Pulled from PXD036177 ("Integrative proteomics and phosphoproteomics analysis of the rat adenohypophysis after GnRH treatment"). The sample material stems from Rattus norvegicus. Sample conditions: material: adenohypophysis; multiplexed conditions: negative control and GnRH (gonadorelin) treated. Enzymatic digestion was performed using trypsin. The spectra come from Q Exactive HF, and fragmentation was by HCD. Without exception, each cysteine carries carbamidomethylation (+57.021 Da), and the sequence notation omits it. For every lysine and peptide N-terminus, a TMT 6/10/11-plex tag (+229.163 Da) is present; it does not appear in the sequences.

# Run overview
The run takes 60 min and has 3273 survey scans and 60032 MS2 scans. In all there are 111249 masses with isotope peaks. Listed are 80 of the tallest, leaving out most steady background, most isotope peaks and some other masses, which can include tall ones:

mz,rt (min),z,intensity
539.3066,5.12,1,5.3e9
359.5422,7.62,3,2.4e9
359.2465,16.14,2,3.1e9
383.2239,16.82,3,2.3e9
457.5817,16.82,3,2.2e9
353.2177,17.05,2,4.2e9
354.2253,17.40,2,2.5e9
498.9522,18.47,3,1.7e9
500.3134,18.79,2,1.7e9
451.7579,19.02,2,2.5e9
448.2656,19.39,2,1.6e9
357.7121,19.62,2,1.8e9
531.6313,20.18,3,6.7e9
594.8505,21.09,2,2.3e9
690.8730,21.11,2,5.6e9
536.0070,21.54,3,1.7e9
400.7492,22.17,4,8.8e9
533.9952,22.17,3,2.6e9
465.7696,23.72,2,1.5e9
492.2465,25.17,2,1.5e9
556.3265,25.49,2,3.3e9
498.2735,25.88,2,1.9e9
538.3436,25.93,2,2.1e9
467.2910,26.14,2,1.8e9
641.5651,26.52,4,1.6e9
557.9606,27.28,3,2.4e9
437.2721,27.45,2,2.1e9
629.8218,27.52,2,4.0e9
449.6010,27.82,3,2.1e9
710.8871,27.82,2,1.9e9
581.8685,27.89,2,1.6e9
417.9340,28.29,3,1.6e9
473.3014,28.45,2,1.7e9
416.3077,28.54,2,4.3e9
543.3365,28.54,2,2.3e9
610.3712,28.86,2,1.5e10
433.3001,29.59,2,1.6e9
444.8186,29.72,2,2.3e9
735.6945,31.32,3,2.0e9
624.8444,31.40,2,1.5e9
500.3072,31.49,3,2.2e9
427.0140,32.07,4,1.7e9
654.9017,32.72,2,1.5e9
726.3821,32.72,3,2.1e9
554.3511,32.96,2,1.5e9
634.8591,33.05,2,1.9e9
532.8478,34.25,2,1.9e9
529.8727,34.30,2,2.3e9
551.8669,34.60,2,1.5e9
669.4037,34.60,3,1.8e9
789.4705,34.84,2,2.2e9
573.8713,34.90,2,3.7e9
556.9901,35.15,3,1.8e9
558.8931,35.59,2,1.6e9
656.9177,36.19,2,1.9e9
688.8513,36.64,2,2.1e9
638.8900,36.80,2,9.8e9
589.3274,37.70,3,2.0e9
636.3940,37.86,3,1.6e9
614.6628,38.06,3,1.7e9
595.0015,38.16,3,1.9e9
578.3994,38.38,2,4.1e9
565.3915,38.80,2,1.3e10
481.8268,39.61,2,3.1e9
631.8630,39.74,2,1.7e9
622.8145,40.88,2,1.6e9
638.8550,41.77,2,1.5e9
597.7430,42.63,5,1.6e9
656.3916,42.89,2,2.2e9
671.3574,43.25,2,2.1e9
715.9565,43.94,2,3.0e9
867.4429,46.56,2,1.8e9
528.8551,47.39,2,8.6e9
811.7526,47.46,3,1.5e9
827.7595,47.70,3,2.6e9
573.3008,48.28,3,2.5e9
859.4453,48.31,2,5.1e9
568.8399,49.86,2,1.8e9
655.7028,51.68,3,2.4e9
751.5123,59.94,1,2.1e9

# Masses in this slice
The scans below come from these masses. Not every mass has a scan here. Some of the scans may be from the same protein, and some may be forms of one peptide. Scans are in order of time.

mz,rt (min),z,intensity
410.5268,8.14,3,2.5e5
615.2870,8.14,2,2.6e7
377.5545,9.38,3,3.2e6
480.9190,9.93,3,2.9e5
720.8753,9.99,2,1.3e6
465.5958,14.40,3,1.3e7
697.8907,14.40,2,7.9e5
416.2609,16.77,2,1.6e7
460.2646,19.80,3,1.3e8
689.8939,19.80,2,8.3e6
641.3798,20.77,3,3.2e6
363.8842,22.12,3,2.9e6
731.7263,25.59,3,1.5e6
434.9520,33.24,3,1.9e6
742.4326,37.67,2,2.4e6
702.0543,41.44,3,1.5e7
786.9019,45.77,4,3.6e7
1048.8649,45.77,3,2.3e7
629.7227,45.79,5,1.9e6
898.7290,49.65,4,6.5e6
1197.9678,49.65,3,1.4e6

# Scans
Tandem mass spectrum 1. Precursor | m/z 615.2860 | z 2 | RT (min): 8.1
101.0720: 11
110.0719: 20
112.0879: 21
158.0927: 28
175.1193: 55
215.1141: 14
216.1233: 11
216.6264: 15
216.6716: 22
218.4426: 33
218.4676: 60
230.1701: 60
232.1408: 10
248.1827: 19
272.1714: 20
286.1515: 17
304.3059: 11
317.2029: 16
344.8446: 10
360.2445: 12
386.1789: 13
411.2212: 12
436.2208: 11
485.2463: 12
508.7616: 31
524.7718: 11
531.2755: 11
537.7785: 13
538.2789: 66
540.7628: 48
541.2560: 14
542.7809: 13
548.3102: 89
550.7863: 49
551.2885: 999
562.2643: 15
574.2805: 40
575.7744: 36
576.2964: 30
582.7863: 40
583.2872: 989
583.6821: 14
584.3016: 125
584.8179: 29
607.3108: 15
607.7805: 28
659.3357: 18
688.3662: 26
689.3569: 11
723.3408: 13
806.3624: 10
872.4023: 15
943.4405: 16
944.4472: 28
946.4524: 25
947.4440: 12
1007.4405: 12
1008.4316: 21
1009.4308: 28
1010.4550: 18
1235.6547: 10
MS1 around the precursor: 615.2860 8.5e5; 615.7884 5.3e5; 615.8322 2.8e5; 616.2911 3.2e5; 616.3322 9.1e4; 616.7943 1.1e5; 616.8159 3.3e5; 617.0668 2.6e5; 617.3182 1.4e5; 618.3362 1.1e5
Fragment assignments: 583.2872 [p-CH4SO(2+)], 548.3102 [a3], 230.1701 [cleaved tag], 175.1193 [y1], 576.2964 [b3], 158.0927 [y1-NH3], 112.0879 [imm. R-NH3], 659.3357 [b4-CH4SO], 317.2029 [b1], 215.1141 [y2-NH3], 723.3408 [b4], 101.0720 [imm. Q], 232.1408 [y2]
Matches: {"SCVM(+15.99)M(+15.99)QGR": "fairly confident, 90%"}
From: Purine nucleoside phosphorylase (Pnp, P85973)

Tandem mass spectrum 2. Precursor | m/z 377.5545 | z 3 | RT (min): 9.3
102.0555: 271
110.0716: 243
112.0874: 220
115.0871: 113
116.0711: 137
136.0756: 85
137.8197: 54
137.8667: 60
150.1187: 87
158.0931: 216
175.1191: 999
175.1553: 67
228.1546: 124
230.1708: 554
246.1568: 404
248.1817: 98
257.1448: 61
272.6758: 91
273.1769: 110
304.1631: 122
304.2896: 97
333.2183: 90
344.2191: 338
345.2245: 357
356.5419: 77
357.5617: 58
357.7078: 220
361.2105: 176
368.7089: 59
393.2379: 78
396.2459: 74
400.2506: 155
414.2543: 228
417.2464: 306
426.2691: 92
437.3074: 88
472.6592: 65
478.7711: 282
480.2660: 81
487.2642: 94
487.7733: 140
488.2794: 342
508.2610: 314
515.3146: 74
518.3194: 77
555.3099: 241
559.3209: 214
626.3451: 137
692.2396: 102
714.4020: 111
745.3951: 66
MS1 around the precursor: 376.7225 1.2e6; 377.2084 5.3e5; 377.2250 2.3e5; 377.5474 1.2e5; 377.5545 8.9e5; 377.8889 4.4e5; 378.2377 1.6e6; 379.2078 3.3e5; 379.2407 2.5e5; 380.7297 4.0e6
Fragment assignments: 175.1191 [y1], 230.1708 [cleaved tag], 488.2794 [y4], 417.2464 [y3], 478.7711 [b6(2+)], 102.0555 [imm. E], 414.2543 [b5(2+)], 357.7078 [b4(2+)], 112.0874 [imm. R-NH3], 158.0931 [y1-NH3], 626.3451 [b3-NH3], 304.1631 [y2], 714.4020 [b4], 515.3146 [b2], 745.3951 [y6]
Matches: {"REQALER": "fairly confident, 90%"}
From: Mitogen-activated protein kinase kinase kinase 12 (Map3k12, Q63796)

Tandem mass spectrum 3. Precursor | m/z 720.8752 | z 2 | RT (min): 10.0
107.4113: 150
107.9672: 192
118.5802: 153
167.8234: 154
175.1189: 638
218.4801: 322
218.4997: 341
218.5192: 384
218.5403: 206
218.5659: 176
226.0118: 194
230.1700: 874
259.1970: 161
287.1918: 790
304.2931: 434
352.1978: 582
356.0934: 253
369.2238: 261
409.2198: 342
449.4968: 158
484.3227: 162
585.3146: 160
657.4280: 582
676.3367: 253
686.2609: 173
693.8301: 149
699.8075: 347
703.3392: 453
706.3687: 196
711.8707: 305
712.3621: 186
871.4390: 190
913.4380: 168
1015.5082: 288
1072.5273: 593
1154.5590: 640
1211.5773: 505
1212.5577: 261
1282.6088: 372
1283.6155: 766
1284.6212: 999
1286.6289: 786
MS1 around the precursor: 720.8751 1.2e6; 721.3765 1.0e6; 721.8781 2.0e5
Fragment assignments: 230.1700 [cleaved tag], 287.1918 [b1], 1154.5590 [y13], 175.1189 [y1], 1072.5273 [b11], 352.1978 [y3-NH3], 409.2198 [y4-NH3], 711.8707 [p-H2O(2+)], 1015.5082 [b10], 369.2238 [y3], 871.4390 [b8], 712.3621 [p-NH3(2+)], 913.4380 [y10], 259.1970 [a1], 585.3146 [b5]
Matches: {"GPGSGQSAGSGPPR": "confident, 99%"}
From: Menin (Men1, Q9WVR8)

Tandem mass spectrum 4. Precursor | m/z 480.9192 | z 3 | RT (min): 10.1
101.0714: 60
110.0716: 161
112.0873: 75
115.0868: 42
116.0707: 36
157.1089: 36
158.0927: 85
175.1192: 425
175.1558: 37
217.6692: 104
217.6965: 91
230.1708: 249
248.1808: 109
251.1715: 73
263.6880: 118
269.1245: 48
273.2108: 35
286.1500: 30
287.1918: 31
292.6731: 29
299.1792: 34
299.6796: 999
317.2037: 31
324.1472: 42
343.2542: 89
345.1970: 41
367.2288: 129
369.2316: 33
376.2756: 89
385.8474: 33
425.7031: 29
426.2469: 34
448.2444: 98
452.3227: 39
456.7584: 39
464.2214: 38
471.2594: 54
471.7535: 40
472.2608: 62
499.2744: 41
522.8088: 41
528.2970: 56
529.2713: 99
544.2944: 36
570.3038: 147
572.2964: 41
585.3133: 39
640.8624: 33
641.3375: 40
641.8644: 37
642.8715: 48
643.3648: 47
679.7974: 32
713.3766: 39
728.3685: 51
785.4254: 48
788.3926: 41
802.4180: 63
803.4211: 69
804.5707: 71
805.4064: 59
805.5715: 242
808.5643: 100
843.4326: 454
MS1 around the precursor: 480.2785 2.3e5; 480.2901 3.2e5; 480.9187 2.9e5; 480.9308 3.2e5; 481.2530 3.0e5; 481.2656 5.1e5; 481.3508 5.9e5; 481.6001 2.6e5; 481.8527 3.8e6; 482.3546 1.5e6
The same neutral mass as scan 3, in a different charge state and at about the same time. Shared peaks include scan 3's b1, b5 and y1.
Fragment assignments: 175.1192 [y1], 230.1708 [cleaved tag], 570.3038 [y6], 158.0927 [y1-NH3], 112.0873 [imm. R-NH3], 101.0714 [imm. Q], 528.2970 [b4], 728.3685 [y8], 641.3375 [y7], 713.3766 [b6], 585.3133 [b5], 157.1089 [y1-H2O], 426.2469 [y4], 287.1918 [b1]
Matches: {"GPGSGQSAGSGPPR": "confident, 99%"}
From: Menin (Men1, Q9WVR8)

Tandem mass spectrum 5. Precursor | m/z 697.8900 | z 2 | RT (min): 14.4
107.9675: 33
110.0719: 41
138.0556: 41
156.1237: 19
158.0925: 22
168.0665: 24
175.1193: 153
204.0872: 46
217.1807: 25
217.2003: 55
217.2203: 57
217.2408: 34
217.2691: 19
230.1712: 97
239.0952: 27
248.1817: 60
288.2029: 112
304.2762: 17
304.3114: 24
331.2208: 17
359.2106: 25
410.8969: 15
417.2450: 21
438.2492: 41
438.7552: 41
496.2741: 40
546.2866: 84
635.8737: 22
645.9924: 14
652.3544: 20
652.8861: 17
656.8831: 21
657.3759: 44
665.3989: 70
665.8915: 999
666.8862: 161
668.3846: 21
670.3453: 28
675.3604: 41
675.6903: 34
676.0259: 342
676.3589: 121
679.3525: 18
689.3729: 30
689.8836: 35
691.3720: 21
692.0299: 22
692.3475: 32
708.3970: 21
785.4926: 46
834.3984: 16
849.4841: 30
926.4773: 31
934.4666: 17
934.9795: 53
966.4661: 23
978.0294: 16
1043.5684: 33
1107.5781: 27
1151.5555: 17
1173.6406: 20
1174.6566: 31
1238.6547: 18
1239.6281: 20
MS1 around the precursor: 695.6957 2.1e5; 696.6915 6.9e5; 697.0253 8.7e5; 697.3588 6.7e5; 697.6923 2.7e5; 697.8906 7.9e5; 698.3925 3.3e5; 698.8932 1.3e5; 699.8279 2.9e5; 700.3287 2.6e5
Fragment assignments: 665.8915 [p-CH4SO(2+)], 175.1193 [y1], 288.2029 [y2], 230.1712 [cleaved tag], 546.2866 [y4], 785.4926 [b3-CH4SO], 689.3729 [p-NH3(2+)], 849.4841 [b3], 1107.5781 [b5], 158.0925 [y1-NH3], 417.2450 [y3]
Matches: {"M(+15.99)KDEELR": "fairly confident, 90%"}
From: Septin-5 (Septin5, Q9JJM9)

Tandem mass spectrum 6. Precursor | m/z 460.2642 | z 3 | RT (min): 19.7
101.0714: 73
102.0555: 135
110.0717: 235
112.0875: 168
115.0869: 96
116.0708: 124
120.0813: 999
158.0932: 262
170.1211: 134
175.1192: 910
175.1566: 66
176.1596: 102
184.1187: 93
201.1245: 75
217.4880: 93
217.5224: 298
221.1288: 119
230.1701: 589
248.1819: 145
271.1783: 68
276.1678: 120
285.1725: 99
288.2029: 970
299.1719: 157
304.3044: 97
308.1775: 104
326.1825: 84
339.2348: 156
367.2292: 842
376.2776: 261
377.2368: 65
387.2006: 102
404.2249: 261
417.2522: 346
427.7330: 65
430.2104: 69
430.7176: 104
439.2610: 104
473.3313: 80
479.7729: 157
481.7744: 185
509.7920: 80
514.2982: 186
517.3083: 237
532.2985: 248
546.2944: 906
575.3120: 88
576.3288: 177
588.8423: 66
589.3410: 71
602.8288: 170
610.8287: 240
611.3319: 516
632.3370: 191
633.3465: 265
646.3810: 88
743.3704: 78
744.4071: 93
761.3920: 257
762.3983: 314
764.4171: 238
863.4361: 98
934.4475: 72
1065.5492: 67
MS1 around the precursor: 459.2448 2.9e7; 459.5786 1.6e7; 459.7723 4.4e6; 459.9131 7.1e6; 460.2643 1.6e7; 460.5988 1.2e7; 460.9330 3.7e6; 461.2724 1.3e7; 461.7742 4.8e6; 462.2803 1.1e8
Compared with scan 5, this peptide measures about 15.99 Da lighter. Shared peaks include that scan's y1, y2, y3 and y4.
Fragment assignments: 288.2029 [y2], 175.1192 [y1], 546.2944 [y4], 230.1701 [cleaved tag], 417.2522 [y3], 158.0932 [y1-NH3], 481.7744 [b4(2+)], 602.8288 [b6(2+)], 112.0875 [imm. R-NH3], 102.0555 [imm. E], 509.7920 [y6(2+)], 271.1783 [y2-NH3]
Matches: {"MKDEELR": "confident, 98%"}
From: Septin-5 (Septin5, Q9JJM9)

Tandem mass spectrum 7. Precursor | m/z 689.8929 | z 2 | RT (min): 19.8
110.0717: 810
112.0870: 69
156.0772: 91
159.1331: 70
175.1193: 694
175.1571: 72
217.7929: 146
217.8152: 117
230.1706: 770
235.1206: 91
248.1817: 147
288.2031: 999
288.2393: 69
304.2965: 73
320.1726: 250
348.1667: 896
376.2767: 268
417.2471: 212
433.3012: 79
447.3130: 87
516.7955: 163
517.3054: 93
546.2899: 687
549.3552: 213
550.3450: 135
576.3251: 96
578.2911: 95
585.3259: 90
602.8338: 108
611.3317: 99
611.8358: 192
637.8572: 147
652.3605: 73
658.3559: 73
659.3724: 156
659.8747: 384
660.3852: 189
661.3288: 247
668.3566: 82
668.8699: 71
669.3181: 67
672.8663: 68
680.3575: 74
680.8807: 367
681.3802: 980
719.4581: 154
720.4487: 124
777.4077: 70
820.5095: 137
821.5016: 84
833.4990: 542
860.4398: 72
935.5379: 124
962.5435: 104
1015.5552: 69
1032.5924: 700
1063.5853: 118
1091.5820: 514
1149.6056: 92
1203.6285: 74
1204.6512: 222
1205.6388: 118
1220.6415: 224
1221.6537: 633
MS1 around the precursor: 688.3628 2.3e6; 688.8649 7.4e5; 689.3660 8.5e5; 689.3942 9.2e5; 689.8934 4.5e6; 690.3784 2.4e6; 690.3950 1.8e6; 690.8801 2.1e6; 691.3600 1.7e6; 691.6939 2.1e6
Same neutral mass as scan 6, at another charge and at about the same time. Recurring here: that scan's b6(2+), y1, y2, y3 and y4.
Fragment assignments: 288.2031 [y2], 681.3802 [p-NH3(2+)], 230.1706 [cleaved tag], 175.1193 [y1], 546.2899 [y4], 833.4990 [b3], 1091.5820 [b5], 680.8807 [p-H2O(2+)], 417.2471 [y3], 1063.5853 [a5], 602.8338 [b6(2+)], 962.5435 [b4], 112.0870 [imm. R-NH3]
Matches: {"MKDEELR": "fairly confident, 90%"}
From: Septin-5 (Septin5, Q9JJM9)

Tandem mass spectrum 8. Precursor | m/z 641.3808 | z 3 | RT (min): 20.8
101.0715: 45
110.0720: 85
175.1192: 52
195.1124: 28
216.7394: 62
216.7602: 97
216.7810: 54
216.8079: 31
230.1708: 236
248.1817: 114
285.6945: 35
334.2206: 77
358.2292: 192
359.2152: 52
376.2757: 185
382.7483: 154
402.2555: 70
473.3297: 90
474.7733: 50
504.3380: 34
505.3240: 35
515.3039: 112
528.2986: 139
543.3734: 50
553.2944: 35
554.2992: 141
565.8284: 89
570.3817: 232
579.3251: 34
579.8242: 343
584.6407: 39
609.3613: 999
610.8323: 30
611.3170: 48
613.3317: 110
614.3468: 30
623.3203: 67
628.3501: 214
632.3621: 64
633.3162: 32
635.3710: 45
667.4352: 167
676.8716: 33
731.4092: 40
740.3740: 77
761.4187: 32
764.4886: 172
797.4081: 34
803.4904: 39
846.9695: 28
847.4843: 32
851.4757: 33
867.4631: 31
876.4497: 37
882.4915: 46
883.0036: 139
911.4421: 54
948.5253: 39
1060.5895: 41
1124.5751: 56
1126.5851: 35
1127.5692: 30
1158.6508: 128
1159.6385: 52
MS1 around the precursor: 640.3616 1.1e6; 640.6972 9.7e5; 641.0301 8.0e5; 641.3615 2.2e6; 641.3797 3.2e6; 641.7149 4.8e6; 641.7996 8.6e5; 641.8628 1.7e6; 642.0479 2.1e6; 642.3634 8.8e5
Fragment assignments: 579.8242 [b6(2+)], 230.1708 [cleaved tag], 570.3817 [y3], 628.3501 [b7(2+)], 376.2757 [y1], 764.4886 [y5], 667.4352 [y4], 382.7483 [y5(2+)], 1158.6508 [b6], 515.3039 [b5(2+)], 473.3297 [y2], 334.2206 [y4(2+)], 402.2555 [b3(2+)], 359.2152 [b1], 635.3710 [p-H2O(3+)], 285.6945 [y3(2+)], 676.8716 [b8(2+)]
Matches: {"ESKPEEPPPPK": "confident, 99%"}
From: Menin (Men1, Q9WVR8)

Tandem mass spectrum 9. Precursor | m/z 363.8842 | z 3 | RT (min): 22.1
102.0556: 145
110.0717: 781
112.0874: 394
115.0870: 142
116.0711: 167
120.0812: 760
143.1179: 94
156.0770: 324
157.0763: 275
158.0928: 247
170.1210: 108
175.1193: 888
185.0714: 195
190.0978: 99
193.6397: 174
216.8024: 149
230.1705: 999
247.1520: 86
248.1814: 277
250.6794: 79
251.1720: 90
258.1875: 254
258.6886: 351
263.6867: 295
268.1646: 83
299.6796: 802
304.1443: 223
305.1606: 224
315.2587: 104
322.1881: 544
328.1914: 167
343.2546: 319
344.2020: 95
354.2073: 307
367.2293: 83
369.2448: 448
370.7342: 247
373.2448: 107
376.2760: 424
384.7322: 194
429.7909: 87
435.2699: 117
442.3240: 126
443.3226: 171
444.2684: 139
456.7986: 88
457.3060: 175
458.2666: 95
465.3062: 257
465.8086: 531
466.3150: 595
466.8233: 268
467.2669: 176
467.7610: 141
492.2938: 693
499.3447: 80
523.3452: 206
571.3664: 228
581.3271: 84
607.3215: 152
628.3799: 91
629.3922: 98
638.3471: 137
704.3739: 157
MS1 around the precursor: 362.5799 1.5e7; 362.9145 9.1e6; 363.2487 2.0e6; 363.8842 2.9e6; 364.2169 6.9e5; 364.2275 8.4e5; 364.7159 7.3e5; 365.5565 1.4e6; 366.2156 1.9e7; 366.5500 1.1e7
Fragment assignments: 230.1705 [cleaved tag], 175.1193 [y1], 299.6796 [b3(2+)], 120.0812 [imm. F], 492.2938 [y4], 322.1881 [y2], 112.0874 [imm. R-NH3], 158.0928 [y1-NH3], 305.1606 [y2-NH3], 384.7322 [b5(2+)], 193.6397 [b1(2+)], 328.1914 [b4(2+)], 704.3739 [y6], 607.3215 [y5], 638.3471 [b4-NH3], 435.2699 [y3], 458.2666 [b6(2+)], 581.3271 [b3-NH3]
Matches: {"RPDGLFR": "confident, 99%"}
From: Mitochondrial tRNA-specific 2-thiouridylase 1 (Trmu, B1WC37)

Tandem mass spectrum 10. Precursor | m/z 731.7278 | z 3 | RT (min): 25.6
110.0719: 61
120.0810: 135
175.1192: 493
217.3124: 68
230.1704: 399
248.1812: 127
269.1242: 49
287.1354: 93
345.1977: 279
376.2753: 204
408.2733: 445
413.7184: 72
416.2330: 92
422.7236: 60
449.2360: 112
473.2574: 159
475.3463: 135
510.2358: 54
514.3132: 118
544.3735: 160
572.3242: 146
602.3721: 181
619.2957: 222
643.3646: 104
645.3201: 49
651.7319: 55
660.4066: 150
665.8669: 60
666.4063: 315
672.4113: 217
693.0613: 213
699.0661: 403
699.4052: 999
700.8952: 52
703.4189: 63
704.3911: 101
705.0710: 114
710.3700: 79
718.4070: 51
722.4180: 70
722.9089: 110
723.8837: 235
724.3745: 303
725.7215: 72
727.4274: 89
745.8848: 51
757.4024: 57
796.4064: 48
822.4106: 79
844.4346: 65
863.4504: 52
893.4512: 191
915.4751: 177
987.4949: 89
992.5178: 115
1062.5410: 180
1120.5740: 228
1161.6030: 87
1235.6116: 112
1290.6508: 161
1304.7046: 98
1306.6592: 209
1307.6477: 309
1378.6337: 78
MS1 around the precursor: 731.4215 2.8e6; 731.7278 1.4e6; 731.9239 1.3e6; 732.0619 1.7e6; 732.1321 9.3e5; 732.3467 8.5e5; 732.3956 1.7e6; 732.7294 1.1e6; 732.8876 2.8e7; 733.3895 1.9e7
Fragment assignments: 408.2733 [b3(2+)], 230.1704 [cleaved tag], 376.2753 [y1], 602.3721 [y3], 514.3132 [b5(2+)], 1378.6337 [y10], 725.7215 [p-H2O(3+)], 703.4189 [y4], 665.8669 [b8(2+)], 863.4504 [y5], 745.8848 [b9(2+)], 796.4064 [b10(2+)]
Matches: {"KLDPDTSDCTPEK": "fairly confident, 90%"}
From: Mitogen-activated protein kinase kinase kinase 12 (Map3k12, Q63796)

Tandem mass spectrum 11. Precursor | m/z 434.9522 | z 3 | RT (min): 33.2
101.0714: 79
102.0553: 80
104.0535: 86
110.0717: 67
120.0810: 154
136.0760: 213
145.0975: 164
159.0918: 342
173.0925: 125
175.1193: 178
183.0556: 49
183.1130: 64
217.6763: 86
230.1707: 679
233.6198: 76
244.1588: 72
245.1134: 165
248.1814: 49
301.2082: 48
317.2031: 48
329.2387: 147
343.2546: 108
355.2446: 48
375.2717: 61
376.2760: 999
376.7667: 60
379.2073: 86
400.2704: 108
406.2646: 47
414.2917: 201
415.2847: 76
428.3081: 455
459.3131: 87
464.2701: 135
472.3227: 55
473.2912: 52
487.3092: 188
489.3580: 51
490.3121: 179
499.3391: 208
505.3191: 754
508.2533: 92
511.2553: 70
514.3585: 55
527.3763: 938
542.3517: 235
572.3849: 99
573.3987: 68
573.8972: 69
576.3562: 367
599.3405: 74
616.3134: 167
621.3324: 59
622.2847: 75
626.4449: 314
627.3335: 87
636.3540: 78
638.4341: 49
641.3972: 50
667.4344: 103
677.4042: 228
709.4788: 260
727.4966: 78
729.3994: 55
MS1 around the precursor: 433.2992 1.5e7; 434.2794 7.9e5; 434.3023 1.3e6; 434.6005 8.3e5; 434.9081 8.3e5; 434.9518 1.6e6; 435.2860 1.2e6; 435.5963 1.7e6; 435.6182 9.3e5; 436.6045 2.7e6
Fragment assignments: 376.2760 [y1], 527.3763 [b3], 505.3191 [y2], 230.1707 [cleaved tag], 428.3081 [b2], 576.3562 [y3], 626.4449 [b4], 709.4788 [b5-H2O], 677.4042 [y4], 487.3092 [y2-H2O], 145.0975 [internal TA-CO], 329.2387 [b1], 173.0925 [internal TA], 102.0553 [imm. E], 727.4966 [b5], 244.1588 [y2-H2O(2+)]
Matches: {"VVVVTAEK": "confident, 99%"}
From: Serine/threonine-protein phosphatase CPPED1 (Cpped1, Q66H71)

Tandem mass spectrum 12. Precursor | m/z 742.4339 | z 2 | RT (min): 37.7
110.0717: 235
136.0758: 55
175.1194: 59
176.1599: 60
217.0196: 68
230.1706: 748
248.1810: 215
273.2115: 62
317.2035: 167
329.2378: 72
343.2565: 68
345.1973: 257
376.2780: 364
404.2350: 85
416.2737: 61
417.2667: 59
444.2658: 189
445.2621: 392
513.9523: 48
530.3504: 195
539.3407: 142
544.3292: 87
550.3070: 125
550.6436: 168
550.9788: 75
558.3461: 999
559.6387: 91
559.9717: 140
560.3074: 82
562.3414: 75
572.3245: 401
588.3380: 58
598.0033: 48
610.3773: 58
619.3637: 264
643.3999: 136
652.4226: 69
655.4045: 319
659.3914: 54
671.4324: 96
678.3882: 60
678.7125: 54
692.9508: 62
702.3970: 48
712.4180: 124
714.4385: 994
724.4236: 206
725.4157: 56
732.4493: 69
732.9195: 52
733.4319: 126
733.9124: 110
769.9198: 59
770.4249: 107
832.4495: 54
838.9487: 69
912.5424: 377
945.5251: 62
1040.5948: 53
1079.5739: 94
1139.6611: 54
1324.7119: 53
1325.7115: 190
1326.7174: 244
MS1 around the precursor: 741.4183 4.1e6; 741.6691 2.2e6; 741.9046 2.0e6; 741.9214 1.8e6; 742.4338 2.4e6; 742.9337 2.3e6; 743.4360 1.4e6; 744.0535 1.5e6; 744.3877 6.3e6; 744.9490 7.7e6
Fragment assignments: 230.1706 [cleaved tag], 572.3245 [b3], 912.5424 [y5], 376.2780 [y1], 345.1973 [b1], 444.2658 [b2], 317.2035 [a1], 539.3407 [y2], 733.4319 [p-H2O(2+)], 733.9124 [p-NH3(2+)], 544.3292 [a3], 652.4226 [y3], 945.5251 [b6], 416.2737 [a2], 136.0758 [imm. Y], 832.4495 [b5], 1139.6611 [y7], 1040.5948 [y6]
Matches: {"DVQPYLYK": "confident, 99%"}
From: Autophagy-related protein 101 (Atg101, Q6AY69)

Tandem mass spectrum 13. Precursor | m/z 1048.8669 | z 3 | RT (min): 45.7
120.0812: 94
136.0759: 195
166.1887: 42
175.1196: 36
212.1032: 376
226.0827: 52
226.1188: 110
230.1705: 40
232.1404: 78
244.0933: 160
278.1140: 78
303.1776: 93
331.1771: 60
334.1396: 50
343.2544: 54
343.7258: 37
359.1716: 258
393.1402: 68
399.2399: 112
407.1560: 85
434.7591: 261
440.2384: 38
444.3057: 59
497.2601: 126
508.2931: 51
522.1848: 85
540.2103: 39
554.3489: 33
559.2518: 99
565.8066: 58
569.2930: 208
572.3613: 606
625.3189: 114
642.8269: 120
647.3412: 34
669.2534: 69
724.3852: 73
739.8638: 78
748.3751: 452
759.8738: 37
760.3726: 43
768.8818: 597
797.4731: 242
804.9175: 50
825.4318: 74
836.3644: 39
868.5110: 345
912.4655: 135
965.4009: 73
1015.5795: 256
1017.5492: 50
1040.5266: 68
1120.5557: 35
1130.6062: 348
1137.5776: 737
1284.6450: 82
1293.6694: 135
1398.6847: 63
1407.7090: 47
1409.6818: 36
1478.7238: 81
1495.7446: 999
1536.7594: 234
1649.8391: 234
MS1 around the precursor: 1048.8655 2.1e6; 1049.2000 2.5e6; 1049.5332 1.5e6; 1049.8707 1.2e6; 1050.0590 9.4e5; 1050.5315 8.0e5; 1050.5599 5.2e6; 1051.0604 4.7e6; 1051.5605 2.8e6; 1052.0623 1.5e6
Fragment assignments: 1495.7446 [y14], 1137.5776 [y11], 572.3613 [b3], 748.3751 [y14(2+)], 212.1032 [internal PN], 1130.6062 [b8], 868.5110 [b6], 359.1716 [internal PNF], 1015.5795 [b7], 797.4731 [b5], 1536.7594 [b11], 1649.8391 [b12], 569.2930 [y11(2+)], 136.0759 [imm. Y], 244.0933 [internal NE], 1293.6694 [b9], 912.4655 [y9], 497.2601 [y5], 642.8269 [y12(2+)], 625.3189 [y6], 226.1188 [internal QP], 559.2518 [internal PQAFD], 120.0812 [imm. F], 303.1776 [y3], 522.1848 [internal DYNE], 407.1560 [internal YNE], 1284.6450 [y12], 1478.7238 [y14-NH3], 278.1140 [internal YN], 739.8638 [y14-NH3(2+)], 232.1404 [y2], 825.4318 [y8], 724.3852 [y7], 1040.5266 [y10], 393.1402 [internal DYN], 1398.6847 [y13], 444.3057 [b2], 343.2544 [b1], 226.0827 [internal NE-H2O], 804.9175 [y15(2+)], 334.1396 [internal AFD], 1407.7090 [b10], 230.1705 [cleaved tag], 540.2103 [internal FDYN], 440.2384 [y4], 175.1196 [y1], 1120.5557 [y11-NH3], 554.3489 [b3-H2O]
Matches: {"LTQPQAFDYNEIPNFPQSTVQGHAGR": "confident, 99%"}
From: Purine nucleoside phosphorylase (Pnp, P85973)

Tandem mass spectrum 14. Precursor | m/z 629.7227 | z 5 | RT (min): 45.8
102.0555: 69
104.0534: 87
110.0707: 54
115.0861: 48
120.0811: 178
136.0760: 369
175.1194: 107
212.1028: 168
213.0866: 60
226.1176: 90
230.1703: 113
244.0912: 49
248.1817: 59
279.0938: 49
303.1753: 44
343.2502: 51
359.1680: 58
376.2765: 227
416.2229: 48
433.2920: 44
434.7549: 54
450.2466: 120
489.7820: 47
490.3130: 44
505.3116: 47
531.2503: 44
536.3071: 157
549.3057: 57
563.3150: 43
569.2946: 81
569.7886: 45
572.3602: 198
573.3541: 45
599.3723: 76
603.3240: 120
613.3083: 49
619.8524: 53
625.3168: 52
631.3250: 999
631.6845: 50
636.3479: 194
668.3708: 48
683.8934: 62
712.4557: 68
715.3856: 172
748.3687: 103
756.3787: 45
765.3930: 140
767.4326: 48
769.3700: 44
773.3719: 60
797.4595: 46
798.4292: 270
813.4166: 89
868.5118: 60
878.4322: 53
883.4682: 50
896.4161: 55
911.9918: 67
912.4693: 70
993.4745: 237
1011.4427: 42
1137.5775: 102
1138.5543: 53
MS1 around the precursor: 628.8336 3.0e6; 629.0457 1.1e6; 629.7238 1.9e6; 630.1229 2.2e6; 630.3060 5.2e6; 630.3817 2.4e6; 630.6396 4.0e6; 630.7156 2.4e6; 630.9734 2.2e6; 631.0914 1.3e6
The same neutral mass as scan 13, in a different charge state and at about the same time. The peaks in common include that scan's b6, y1, y3, y6, y9, y11, y11(2+) and y14(2+).
Fragment assignments: 136.0760 [imm. Y], 572.3602 [b3], 120.0811 [imm. F], 230.1703 [cleaved tag], 175.1194 [y1], 748.3687 [y14(2+)], 1137.5775 [y11], 569.2946 [y11(2+)], 912.4693 [y9], 102.0555 [imm. E], 868.5118 [b6], 110.0707 [imm. H], 625.3168 [y6], 343.2502 [b1], 797.4595 [b5], 303.1753 [y3]
Matches: {"LTQPQAFDYNEIPNFPQSTVQGHAGR": "fairly confident, 90%"}
From: Purine nucleoside phosphorylase (Pnp, P85973)

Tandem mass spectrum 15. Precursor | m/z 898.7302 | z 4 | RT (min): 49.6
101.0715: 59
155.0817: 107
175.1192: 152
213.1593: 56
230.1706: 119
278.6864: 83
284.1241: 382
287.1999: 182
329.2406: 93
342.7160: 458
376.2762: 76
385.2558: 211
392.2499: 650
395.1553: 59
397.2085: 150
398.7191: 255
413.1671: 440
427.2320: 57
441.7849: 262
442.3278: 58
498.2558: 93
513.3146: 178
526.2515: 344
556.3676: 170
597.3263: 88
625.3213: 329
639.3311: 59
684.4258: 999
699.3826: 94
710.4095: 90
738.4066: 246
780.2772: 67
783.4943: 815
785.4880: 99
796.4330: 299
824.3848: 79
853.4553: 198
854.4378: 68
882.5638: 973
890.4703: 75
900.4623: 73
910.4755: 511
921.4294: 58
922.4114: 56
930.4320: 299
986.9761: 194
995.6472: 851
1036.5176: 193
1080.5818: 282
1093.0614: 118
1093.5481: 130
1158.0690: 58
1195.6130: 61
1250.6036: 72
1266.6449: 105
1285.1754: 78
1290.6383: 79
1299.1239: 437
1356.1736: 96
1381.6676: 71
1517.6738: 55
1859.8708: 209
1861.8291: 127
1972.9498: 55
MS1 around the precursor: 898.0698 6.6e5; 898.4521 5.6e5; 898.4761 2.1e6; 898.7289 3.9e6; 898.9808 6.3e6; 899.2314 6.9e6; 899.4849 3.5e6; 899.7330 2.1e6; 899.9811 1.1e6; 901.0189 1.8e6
Fragment assignments: 684.4258 [b4], 882.5638 [b6], 995.6472 [b7], 783.4943 [b5], 910.4755 [y9], 413.1671 [internal PGEE], 1299.1239 [y25(2+)], 284.1241 [internal PGE], 526.2515 [internal PGEEL], 625.3213 [internal PGEELV], 796.4330 [y7], 930.4320 [y18(2+)], 1080.5818 [y11], 398.7191 [y7(2+)], 385.2558 [y3], 1859.8708 [y18], 853.4553 [y8], 986.9761 [y19(2+)], 1036.5176 [y20(2+)], 513.3146 [y4], 556.3676 [b3], 175.1192 [y1], 397.2085 [internal LPGE], 230.1706 [cleaved tag], 1093.0614 [y21(2+)], 155.0817 [internal PG], 1266.6449 [y13], 699.3826 [y6], 329.2406 [b1], 824.3848 [y16(2+)], 1285.1754 [b22(2+)], 1250.6036 [y24(2+)], 1381.6676 [y14], 1195.6130 [y12], 101.0715 [imm. Q], 921.4294 [y18-H2O(2+)], 442.3278 [b2], 427.2320 [y8(2+)], 213.1593 [internal VL], 1972.9498 [y19]
Matches: {"VLNQVVLPGEELVLPDHEDADGLGGPGEQPLR": "confident, 99%"}
From: Ribosomal RNA-processing protein 40 (Exosc3, D3ZT51)

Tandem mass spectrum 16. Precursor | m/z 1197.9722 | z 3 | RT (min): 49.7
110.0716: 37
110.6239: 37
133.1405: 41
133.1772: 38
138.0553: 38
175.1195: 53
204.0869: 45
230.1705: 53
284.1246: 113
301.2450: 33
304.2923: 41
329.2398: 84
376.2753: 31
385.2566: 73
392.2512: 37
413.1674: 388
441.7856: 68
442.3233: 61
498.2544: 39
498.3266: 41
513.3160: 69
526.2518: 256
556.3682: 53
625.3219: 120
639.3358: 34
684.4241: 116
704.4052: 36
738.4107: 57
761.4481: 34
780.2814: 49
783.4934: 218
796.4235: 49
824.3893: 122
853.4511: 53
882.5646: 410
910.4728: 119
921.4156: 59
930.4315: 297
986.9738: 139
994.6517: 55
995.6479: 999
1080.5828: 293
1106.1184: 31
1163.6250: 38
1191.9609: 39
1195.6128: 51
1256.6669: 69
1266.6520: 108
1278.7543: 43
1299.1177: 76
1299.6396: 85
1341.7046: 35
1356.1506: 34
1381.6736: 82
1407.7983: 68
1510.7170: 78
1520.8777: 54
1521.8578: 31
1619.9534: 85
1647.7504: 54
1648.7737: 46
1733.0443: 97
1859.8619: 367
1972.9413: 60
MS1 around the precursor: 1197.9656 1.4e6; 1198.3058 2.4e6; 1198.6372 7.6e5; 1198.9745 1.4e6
Same neutral mass as scan 15, at another charge and at about the same time. Shared peaks include that scan's y13, y14, y16(2+), y18, y18(2+), y19, y19(2+) and y25(2+).
Fragment assignments: 995.6479 [b7], 882.5646 [b6], 413.1674 [internal PGEE], 1859.8619 [y18], 930.4315 [y18(2+)], 1080.5828 [y11], 526.2518 [internal PGEEL], 783.4934 [b5], 986.9738 [y19(2+)], 824.3893 [y16(2+)], 625.3219 [y5-NH3], 910.4728 [y9], 684.4241 [b4], 284.1246 [internal PGE], 1266.6520 [y13], 1733.0443 [b14], 1619.9534 [b13], 329.2398 [b1], 1381.6736 [y14], 1510.7170 [y15], 1299.1177 [y25(2+)], 385.2566 [y3], 513.3160 [y4], 1256.6669 [b21(2+)], 1407.7983 [b11], 442.3233 [b2], 1972.9413 [y19], 921.4156 [y18-H2O(2+)], 1520.8777 [b12], 1647.7504 [y16], 853.4511 [y8], 230.1705 [cleaved tag], 175.1195 [y1], 556.3682 [b3], 1195.6128 [y12], 796.4235 [y7], 1278.7543 [b10], 1191.9609 [p-H2O(3+)], 1163.6250 [b19(2+)], 110.0716 [imm. H], 1341.7046 [b23(2+)], 301.2450 [a1], 1106.1184 [b18(2+)]
Matches: {"VLNQVVLPGEELVLPDHEDADGLGGPGEQPLR": "confident, 99%"}
From: Ribosomal RNA-processing protein 40 (Exosc3, D3ZT51)

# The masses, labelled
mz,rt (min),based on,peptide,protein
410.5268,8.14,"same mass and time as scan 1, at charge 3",SCVM(+15.99)M(+15.99)QGR,Pnp
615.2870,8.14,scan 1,SCVM(+15.99)M(+15.99)QGR,Pnp
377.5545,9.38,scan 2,REQALER,Map3k12
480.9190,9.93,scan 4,GPGSGQSAGSGPPR,Men1
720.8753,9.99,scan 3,GPGSGQSAGSGPPR,Men1
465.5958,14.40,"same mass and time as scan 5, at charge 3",M(+15.99)KDEELR,Septin5
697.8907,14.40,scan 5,M(+15.99)KDEELR,Septin5
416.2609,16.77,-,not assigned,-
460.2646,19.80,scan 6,MKDEELR,Septin5
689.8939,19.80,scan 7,MKDEELR,Septin5
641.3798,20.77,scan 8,ESKPEEPPPPK,Men1
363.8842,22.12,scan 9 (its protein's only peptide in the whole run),RPDGLFR,Trmu (rests on one peptide)
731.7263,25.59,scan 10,KLDPDTSDCTPEK,Map3k12
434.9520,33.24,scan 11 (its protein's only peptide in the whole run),VVVVTAEK,Cpped1 (rests on one peptide)
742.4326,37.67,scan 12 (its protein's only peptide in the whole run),DVQPYLYK,Atg101 (rests on one peptide)
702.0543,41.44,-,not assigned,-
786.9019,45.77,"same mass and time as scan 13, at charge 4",LTQPQAFDYNEIPNFPQSTVQGHAGR,Pnp
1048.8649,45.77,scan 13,LTQPQAFDYNEIPNFPQSTVQGHAGR,Pnp
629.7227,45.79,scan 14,LTQPQAFDYNEIPNFPQSTVQGHAGR,Pnp
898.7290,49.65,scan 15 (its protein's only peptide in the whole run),VLNQVVLPGEELVLPDHEDADGLGGPGEQPLR,Exosc3 (rests on one peptide)
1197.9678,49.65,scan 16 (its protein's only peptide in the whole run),VLNQVVLPGEELVLPDHEDADGLGGPGEQPLR,Exosc3 (rests on one peptide)

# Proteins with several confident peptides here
- Scans 1, 13 and 14: 2 peptides of Purine nucleoside phosphorylase (Pnp, P85973). These scans cover residues 42-67 and 77-84 of its 289 residues.
- Scans 2 and 10: 2 peptides of Mitogen-activated protein kinase kinase kinase 12 (Map3k12, Q63796). These scans cover residues 28-40 and 493-499 of its 888 residues.
- Scans 3, 4 and 8: 2 peptides of Menin (Men1, Q9WVR8). These scans cover residues 486-496 and 503-516 of its 610 residues.